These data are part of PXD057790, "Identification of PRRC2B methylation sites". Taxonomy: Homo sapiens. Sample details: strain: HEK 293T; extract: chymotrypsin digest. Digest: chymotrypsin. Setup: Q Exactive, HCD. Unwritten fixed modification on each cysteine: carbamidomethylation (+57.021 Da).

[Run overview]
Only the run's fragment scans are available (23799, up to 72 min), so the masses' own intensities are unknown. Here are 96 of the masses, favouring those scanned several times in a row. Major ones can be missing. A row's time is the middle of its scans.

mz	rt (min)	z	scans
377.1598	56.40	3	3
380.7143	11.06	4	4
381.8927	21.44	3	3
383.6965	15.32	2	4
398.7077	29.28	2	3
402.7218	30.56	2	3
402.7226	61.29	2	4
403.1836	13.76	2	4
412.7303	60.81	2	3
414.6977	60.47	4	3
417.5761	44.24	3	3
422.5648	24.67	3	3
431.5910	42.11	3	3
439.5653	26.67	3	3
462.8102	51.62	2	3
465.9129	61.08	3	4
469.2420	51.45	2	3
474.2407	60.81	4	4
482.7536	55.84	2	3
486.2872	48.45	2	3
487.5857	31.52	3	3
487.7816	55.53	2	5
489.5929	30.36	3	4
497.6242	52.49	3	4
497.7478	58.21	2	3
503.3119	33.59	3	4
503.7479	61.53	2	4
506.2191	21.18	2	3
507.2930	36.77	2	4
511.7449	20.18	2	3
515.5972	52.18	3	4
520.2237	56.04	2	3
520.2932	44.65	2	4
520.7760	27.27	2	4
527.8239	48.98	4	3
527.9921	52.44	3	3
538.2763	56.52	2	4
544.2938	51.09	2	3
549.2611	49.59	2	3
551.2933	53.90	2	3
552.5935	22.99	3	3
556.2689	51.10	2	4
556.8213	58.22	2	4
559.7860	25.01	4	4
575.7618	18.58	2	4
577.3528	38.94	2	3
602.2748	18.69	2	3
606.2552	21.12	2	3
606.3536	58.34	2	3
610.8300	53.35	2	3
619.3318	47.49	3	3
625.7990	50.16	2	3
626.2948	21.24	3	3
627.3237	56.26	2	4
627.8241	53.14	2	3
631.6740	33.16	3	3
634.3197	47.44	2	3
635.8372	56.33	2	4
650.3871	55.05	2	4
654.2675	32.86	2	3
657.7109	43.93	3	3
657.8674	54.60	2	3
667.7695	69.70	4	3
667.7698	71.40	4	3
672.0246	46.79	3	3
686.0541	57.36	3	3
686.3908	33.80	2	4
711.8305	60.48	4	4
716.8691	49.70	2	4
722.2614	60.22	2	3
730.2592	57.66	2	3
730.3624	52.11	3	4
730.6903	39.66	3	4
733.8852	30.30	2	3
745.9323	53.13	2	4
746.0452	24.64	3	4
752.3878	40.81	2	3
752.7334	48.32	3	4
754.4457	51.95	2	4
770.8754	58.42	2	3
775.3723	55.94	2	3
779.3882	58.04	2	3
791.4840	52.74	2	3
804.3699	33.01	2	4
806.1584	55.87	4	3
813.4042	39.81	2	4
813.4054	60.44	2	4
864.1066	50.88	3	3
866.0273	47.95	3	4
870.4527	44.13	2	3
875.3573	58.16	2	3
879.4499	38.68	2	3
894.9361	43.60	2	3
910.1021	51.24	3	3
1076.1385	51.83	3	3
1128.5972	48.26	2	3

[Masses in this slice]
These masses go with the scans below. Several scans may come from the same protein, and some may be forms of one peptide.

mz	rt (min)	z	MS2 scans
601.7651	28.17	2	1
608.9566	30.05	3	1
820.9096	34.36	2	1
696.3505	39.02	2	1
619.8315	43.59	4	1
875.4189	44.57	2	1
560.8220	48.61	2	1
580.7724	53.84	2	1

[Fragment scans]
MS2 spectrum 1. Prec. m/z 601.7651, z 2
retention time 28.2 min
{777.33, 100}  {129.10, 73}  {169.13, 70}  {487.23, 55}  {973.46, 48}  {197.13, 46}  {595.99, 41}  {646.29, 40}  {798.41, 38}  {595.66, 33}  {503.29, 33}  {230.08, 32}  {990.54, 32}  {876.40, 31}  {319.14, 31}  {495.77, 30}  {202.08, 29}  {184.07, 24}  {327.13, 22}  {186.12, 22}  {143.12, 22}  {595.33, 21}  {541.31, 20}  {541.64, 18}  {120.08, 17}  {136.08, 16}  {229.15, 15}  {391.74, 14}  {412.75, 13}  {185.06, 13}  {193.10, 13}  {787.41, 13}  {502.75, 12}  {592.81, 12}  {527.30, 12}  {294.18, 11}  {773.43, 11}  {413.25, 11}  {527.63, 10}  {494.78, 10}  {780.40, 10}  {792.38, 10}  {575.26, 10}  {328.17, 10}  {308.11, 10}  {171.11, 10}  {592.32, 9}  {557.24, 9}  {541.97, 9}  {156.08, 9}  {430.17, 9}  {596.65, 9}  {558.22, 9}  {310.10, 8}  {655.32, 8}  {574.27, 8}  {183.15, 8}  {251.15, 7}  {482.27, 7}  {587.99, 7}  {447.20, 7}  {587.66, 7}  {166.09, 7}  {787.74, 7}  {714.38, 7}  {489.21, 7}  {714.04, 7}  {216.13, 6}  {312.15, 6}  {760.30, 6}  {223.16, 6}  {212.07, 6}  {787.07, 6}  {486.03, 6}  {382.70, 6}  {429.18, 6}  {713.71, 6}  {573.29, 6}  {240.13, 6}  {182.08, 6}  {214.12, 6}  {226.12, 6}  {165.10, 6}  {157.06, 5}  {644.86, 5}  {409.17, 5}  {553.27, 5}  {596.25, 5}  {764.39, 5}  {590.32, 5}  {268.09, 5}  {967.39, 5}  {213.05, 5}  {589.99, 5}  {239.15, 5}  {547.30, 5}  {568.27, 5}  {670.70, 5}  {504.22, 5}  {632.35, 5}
Marked peaks:
182.08 → y1 +Y
319.14 → y2 +H
447.20 → y3 +Q
575.26 → y4 +Q
646.29 → y5 +A
777.33 → y6 +M
876.40 → y7 +V
973.46 → y8 +P
487.23 → y8^2+
230.08 → b2 +ND
327.13 → b3 +P
557.24 → b5 +VM
429.18 → y3-H2O
430.17 → y3-NH3
760.30 → y6-NH3
212.07 → b2-H2O
213.05 → b2-NH3
310.10 → b3-NH3
409.17 → b4-NH3
202.08 → a2
312.15 → DPV internal
328.17 → PVM internal
655.32 → PVMAQQ internal
136.08 → imm(Y)
Ranking: {"NDPVMAQQHY": "very strong"}
Source protein: Zinc finger protein 346 (ZNF346, Q9UL40)

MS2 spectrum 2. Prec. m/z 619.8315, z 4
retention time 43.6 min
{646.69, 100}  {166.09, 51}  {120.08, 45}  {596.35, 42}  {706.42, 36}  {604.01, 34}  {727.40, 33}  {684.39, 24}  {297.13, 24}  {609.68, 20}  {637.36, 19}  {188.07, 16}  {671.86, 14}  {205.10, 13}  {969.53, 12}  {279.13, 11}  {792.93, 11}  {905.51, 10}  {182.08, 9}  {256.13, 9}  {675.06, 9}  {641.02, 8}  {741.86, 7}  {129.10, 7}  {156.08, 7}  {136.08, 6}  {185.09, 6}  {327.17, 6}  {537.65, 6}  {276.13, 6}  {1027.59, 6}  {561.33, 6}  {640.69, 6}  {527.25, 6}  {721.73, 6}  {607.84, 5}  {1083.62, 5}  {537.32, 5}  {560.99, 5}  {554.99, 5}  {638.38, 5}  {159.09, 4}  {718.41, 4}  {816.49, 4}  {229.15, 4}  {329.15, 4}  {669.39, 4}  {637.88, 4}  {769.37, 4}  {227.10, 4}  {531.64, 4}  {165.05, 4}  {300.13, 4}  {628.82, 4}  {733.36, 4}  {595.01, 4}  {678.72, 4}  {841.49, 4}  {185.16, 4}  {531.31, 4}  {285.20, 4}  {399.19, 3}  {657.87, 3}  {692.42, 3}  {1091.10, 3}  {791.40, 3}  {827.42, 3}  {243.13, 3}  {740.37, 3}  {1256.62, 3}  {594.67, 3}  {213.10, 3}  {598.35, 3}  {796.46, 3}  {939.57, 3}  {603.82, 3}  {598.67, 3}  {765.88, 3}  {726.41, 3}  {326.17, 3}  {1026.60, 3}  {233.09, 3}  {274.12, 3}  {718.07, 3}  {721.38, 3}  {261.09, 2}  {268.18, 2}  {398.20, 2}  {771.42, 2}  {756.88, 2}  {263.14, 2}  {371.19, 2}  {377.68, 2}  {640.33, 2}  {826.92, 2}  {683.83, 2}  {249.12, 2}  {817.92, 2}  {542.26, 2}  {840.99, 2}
Marked peaks:
166.09 → y1 +F
297.13 → y2 +M
285.20 → b2 +KR
596.35 → b5 +PVD
637.88 → b12^2+
706.42 → b13^2+ +H
537.32 → b15^3+ +PT
840.99 → b16^2+ +A
560.99 → b16^3+
905.51 → b17^2+ +E
604.01 → b17^3+
969.53 → b18^2+ +Q
646.69 → b18^3+
684.39 → b19^3+ +I
727.40 → b20^3+ +E
268.18 → b2-NH3
796.46 → b15-H2O^2+
233.09 → EM-CO internal
243.13 → IE internal
261.09 → EM internal
326.17 → DPI internal
329.15 → AEQ internal
371.19 → EQI internal
399.19 → PTAE internal
527.25 → PTAEQ internal
640.33 → PTAEQI internal
120.08 → imm(F)
537.65 → b15^3+ isotope
561.33 → b16^3+ isotope
638.38 → b12^2+ isotope
841.49 → b16^2+ isotope
Ranking: {"KRPVDPIRAAGLHPTAEQIEMF": "strong"}
Source protein: ATP-dependent RNA helicase SUPV3L1, mitochondrial (SUPV3L1, Q8IYB8)

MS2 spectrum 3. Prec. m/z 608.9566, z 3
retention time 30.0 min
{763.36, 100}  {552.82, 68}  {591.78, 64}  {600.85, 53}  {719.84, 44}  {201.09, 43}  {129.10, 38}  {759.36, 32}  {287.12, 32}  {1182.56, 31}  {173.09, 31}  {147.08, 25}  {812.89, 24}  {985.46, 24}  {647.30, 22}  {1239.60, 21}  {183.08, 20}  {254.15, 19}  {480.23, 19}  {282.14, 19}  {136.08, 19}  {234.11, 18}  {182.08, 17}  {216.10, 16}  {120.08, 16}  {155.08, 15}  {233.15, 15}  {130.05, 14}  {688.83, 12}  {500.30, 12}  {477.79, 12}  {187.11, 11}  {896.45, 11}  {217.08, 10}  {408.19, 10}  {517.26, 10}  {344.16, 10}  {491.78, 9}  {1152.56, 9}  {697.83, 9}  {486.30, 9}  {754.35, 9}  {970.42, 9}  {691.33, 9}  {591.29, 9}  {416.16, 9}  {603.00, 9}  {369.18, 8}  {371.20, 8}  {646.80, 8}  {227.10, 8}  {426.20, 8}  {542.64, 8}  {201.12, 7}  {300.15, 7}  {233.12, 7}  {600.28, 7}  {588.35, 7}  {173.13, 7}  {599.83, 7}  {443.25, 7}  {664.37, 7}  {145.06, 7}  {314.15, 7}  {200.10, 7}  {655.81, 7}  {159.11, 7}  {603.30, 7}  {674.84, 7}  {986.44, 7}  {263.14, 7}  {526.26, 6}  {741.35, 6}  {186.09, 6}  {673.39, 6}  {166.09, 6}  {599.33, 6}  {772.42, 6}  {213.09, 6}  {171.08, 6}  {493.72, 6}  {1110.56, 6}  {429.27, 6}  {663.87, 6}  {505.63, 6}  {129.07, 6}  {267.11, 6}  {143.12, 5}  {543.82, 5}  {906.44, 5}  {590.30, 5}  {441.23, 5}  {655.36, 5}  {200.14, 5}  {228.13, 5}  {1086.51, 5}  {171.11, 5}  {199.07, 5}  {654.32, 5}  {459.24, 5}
Marked peaks:
287.12 → y2 +HM
416.16 → y3 +E
986.44 → y8
493.72 → y8^2+
1182.56 → y10 +PV
591.78 → y10^2+
691.33 → y12^2+ +AQ
719.84 → y13^2+ +G
763.36 → y14^2+ +S
812.89 → y15^2+ +V
201.09 → b2 +EA
300.15 → b3 +V
896.45 → b10
591.29 → b12^2+ +RE
646.80 → y11-H2O^2+
754.35 → y14-H2O^2+
183.08 → b2-H2O
282.14 → b3-H2O
369.18 → b4-H2O
426.20 → b5-H2O
647.30 → b13-NH3^2+
173.09 → a2
216.10 → SGA internal
254.15 → PVG internal
344.16 → SGAQ internal
Ranking: {"EAVSGAQPVGREEVEHM": "very strong"}
Source protein: Zinc finger protein 346 (ZNF346, Q9UL40)

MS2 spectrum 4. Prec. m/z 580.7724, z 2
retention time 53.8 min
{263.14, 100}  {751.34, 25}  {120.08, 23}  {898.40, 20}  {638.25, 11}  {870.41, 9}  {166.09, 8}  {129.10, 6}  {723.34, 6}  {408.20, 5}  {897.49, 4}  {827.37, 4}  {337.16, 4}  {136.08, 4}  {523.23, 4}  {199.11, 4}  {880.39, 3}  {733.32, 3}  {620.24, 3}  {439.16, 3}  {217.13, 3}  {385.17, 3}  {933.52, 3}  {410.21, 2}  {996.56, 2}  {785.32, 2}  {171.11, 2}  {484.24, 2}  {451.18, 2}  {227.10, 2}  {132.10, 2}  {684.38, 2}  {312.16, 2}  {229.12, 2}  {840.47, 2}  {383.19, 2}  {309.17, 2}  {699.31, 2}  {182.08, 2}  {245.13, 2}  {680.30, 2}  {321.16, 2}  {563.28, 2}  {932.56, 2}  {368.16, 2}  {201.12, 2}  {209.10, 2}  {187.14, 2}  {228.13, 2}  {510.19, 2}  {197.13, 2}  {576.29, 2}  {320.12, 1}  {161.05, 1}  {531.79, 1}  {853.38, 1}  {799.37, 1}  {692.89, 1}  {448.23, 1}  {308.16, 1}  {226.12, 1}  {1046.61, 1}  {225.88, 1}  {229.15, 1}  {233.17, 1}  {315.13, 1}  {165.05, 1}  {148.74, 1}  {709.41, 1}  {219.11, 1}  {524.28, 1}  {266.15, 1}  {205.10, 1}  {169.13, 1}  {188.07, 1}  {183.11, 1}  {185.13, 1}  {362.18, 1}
Marked peaks:
166.09 → y1 +F
263.14 → y2 +P
410.21 → y3 +F
337.16 → b4
408.20 → b5 +A
523.23 → b6 +D
638.25 → b7 +D
751.34 → b8 +L
898.40 → b9 +F
245.13 → y2-H2O
620.24 → b7-H2O
733.32 → b8-H2O
880.39 → b9-H2O
309.17 → a4
723.34 → a8
870.41 → a9
201.12 → DL-CO internal
209.10 → AH internal
229.12 → DL internal
439.16 → HADD internal
120.08 → imm(F)
Ranking: {"GAAHADDLFPF": "very strong"}
Source protein: ATP-dependent RNA helicase SUPV3L1, mitochondrial (SUPV3L1, Q8IYB8)

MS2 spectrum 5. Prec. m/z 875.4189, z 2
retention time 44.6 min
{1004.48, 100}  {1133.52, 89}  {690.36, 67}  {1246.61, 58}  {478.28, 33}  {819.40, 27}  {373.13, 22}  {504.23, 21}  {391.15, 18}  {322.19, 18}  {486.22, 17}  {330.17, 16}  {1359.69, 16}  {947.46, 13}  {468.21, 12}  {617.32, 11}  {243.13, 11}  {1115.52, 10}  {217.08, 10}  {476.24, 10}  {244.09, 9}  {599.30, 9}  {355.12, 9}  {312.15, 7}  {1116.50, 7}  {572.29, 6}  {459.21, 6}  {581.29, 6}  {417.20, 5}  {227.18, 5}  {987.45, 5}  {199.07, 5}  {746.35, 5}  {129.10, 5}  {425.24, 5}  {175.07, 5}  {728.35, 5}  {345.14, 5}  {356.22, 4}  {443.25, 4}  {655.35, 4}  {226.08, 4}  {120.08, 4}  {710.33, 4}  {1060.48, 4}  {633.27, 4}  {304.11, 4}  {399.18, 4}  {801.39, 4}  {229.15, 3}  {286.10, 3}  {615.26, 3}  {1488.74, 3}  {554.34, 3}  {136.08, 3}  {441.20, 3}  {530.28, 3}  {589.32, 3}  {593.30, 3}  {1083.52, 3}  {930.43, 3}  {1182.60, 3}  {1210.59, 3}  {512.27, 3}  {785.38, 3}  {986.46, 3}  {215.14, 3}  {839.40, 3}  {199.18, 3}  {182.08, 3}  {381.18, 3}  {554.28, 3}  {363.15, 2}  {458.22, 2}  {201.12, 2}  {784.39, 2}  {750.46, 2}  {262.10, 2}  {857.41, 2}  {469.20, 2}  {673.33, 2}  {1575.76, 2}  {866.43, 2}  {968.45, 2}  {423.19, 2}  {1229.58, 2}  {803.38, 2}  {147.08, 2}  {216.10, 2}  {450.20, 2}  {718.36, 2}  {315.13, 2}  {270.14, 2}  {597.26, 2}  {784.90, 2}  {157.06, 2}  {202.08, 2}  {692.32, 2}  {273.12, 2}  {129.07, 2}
Marked peaks:
322.19 → y2 +RF
478.28 → y4 +GV
593.30 → y5 +D
690.36 → y6 +P
819.40 → y7 +E
947.46 → y8 +Q
1004.48 → y9 +G
1133.52 → y10 +E
1246.61 → y11 +L
1359.69 → y12 +L
1488.74 → y13 +E
1575.76 → y14 +S
175.07 → b2 +SS
262.10 → b3 +S
391.15 → b4 +E
504.23 → b5 +L
617.32 → b6 +L
746.35 → b7 +E
803.38 → b8 +G
1060.48 → b10 +QE
673.33 → y6-NH3
801.39 → y7-H2O
930.43 → y8-NH3
986.46 → y9-H2O
987.45 → y9-NH3
1115.52 → y10-H2O
1116.50 → y10-NH3
1229.58 → y11-NH3
157.06 → b2-H2O
244.09 → b3-H2O
373.13 → b4-H2O
486.22 → b5-H2O
599.30 → b6-H2O
728.35 → b7-H2O
147.08 → a2
363.15 → a4
476.24 → a5
589.32 → a6
718.36 → a7
199.07 → SE-H2O internal
199.18 → LL-CO internal
215.14 → EL-CO internal
217.08 → SE internal
227.18 → LL internal
243.13 → EL internal
312.15 → SEL-H2O internal
315.13 → EGQ internal
330.17 → SEL internal
356.22 → ELL internal
417.20 → SSEL internal
443.25 → SELL internal
120.08 → imm(F)
Ranking: {"SSSELLEGQEPDGVRF": "very strong"}
Source protein: Zinc finger protein 346 (ZNF346, Q9UL40)

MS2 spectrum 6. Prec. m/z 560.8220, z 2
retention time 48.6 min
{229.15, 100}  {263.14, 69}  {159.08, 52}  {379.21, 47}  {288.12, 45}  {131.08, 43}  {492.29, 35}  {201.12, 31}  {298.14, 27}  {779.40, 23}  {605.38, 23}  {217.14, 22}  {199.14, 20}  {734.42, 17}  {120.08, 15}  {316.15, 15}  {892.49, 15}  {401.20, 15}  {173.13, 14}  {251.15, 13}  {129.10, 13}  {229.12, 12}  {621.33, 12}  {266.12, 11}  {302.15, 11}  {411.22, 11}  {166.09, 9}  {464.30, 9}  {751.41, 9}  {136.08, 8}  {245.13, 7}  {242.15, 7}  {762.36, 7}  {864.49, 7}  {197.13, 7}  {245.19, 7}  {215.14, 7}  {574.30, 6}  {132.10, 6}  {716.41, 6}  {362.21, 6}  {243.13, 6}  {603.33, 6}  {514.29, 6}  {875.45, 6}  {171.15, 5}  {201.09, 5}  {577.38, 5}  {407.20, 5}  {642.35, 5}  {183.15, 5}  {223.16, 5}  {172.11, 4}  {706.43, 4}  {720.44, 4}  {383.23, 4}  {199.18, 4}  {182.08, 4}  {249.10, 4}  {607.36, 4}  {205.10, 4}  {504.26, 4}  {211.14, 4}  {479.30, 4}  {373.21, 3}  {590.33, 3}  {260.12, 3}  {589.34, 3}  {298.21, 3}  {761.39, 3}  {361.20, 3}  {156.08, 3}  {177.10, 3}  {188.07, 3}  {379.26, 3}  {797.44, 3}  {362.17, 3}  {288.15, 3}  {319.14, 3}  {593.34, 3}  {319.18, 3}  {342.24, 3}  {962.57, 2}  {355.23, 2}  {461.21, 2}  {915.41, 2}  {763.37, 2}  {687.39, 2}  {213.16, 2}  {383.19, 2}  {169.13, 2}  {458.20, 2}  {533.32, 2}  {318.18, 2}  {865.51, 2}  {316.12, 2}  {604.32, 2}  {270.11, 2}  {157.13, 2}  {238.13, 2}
Marked peaks:
132.10 → y1 +L
229.15 → y2 +P
342.24 → y3 +I
479.30 → y4 +H
607.36 → y5 +Q
720.44 → y6 +I
962.57 → y8 +EL
159.08 → b2 +SA
288.12 → b3 +E
401.20 → b4 +L
514.29 → b5 +I
642.35 → b6 +Q
779.40 → b7 +H
892.49 → b8 +I
211.14 → y2-H2O
590.33 → y5-NH3
270.11 → b3-H2O
761.39 → b7-H2O
131.08 → a2
260.12 → a3
373.21 → a4
751.41 → a7
864.49 → a8
355.23 → LIQ internal
379.21 → IQH internal
492.29 → LIQH internal
Ranking: {"SAELIQHIPL": "very strong"}
Source protein: ATP-dependent RNA helicase SUPV3L1, mitochondrial (SUPV3L1, Q8IYB8)

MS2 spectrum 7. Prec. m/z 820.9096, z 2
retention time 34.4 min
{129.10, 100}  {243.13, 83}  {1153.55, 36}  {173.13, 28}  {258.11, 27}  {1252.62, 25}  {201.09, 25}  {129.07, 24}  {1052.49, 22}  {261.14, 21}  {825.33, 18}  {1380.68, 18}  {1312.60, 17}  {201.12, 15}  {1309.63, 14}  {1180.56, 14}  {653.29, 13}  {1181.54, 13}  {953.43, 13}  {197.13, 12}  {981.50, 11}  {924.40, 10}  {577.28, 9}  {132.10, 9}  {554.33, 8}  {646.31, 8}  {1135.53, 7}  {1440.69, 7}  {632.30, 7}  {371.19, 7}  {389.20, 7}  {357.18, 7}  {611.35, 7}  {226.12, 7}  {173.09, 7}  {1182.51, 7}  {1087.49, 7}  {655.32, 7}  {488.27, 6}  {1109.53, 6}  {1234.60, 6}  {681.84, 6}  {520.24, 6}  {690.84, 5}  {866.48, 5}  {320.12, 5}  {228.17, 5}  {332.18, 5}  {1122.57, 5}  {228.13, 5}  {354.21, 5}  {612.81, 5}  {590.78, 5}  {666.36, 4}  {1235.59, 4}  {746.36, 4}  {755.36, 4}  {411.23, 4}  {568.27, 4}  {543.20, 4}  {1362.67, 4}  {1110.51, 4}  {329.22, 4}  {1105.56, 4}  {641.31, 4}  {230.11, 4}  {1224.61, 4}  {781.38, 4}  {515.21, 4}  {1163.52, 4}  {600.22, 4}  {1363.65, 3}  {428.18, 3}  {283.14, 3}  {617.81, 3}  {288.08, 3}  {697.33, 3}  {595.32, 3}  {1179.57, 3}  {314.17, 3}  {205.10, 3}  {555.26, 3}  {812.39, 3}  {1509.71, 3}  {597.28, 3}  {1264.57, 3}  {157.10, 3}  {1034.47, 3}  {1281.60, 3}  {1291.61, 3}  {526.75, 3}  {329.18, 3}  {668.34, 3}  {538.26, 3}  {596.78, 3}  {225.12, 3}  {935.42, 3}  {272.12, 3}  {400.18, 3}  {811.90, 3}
Marked peaks:
132.10 → y1 +L
261.14 → y2 +E
332.18 → y3 +A
389.20 → y4 +G
488.27 → y5 +V
1087.49 → y12
1312.60 → y14 +PQ
1440.69 → y15 +K
201.12 → b2 +TV
329.22 → b3 +K
554.33 → b5 +PQ
611.35 → b6 +G
866.48 → b9 +PSA
981.50 → b10 +D
1153.55 → b12 +GD
577.28 → b12^2+
1252.62 → b13 +V
1309.63 → b14 +G
655.32 → b14^2+
1380.68 → b15 +A
690.84 → b15^2+
1509.71 → b16 +E
755.36 → b16^2+
243.13 → y2-H2O
314.17 → y3-H2O
371.19 → y4-H2O
1135.53 → b12-H2O
568.27 → b12-H2O^2+
1234.60 → b13-H2O
1235.59 → b13-NH3
617.81 → b13-H2O^2+
1291.61 → b14-H2O
646.31 → b14-H2O^2+
1362.67 → b15-H2O
1363.65 → b15-NH3
681.84 → b15-H2O^2+
746.36 → b16-H2O^2+
173.13 → a2
811.90 → precursor-H2O^2+
812.39 → precursor-NH3^2+
129.07 → GA internal
129.10 → VG-CO internal
157.10 → VG internal
173.09 → AE-CO internal
201.09 → AE internal
226.12 → PQ internal
228.13 → VGA internal
228.17 → VK internal
258.11 → GAE internal
272.12 → GDV internal
283.14 → PQG internal
288.08 → DGD internal
354.21 → KPQ internal
357.18 → VGAE internal
411.23 → KPQG internal
428.18 → PSADG internal
538.26 → PQGPSA internal
543.20 → PSADGD internal
Ranking: {"TVKPQGPSADGDVGAEL": "very strong"}
Source protein: ATP-dependent RNA helicase SUPV3L1, mitochondrial (SUPV3L1, Q8IYB8)

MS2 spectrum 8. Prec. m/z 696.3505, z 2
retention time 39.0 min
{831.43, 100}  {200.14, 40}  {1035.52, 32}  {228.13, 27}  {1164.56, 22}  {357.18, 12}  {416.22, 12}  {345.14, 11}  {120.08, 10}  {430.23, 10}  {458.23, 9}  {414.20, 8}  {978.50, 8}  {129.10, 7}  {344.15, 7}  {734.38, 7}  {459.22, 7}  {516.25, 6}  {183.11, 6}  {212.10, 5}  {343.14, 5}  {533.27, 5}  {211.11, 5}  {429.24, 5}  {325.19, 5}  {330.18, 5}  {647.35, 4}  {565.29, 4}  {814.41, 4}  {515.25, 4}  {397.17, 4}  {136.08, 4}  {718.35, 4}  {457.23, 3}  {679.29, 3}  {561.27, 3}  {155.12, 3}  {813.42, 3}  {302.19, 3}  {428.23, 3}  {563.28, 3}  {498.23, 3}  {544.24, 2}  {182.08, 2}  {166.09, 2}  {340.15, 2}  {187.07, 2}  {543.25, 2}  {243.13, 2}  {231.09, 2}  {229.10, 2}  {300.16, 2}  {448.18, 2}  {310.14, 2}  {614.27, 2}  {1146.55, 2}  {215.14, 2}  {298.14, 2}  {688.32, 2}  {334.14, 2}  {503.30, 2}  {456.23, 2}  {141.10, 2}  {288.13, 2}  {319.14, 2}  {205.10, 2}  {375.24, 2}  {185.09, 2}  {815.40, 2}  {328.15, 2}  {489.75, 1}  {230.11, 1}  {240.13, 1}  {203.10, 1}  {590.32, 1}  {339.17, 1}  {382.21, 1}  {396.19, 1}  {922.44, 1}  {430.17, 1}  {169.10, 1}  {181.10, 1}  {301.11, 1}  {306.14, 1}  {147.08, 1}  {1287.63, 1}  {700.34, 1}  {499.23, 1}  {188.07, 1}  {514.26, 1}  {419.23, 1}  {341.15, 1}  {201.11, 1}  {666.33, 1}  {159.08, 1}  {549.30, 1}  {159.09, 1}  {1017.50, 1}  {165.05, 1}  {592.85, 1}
Marked peaks:
375.24 → y3 +SRL
590.32 → y5 +SQ
647.35 → y6 +G
734.38 → y7 +S
831.43 → y8 +P
416.22 → y8^2+
978.50 → y9 +F
489.75 → y9^2+
1035.52 → y10 +G
1164.56 → y11 +E
228.13 → b2 +NL
357.18 → b3 +E
414.20 → b4 +G
561.27 → b5 +F
813.42 → y8-H2O
814.41 → y8-NH3
1017.50 → y10-H2O
1146.55 → y11-H2O
211.11 → b2-NH3
339.17 → b3-H2O
340.15 → b3-NH3
396.19 → b4-H2O
397.17 → b4-NH3
543.25 → b5-H2O
544.24 → b5-NH3
200.14 → a2
533.27 → a5
159.08 → EG-CO internal
185.09 → PS internal
187.07 → EG internal
205.10 → GF internal
215.14 → LE-CO internal
243.13 → LE internal
300.16 → LEG internal
334.14 → EGF internal
120.08 → imm(F)
Ranking: {"NLEGFPSGSQSRL": "very strong"}
Source protein: ATP-dependent RNA helicase SUPV3L1, mitochondrial (SUPV3L1, Q8IYB8)

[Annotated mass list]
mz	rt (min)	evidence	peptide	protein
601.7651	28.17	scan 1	NDPVMAQQHY	ZNF346
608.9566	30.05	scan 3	EAVSGAQPVGREEVEHM	ZNF346
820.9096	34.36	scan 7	TVKPQGPSADGDVGAEL	SUPV3L1
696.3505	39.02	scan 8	NLEGFPSGSQSRL	SUPV3L1
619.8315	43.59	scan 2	KRPVDPIRAAGLHPTAEQIEMF	SUPV3L1
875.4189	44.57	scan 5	SSSELLEGQEPDGVRF	ZNF346
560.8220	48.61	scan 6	SAELIQHIPL	SUPV3L1
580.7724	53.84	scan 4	GAAHADDLFPF	SUPV3L1

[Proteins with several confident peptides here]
- Scans 1, 3 and 5: 3 peptides of Zinc finger protein 346 (ZNF346, Q9UL40). These scans cover residues 21-36, 46-62 and 195-204 of its 294 residues.
- Scans 2, 4, 6, 7 and 8: 5 peptides of ATP-dependent RNA helicase SUPV3L1, mitochondrial (SUPV3L1, Q8IYB8). These scans cover residues 68-84, 151-161, 499-520, 557-566 and 687-699 of its 786 residues.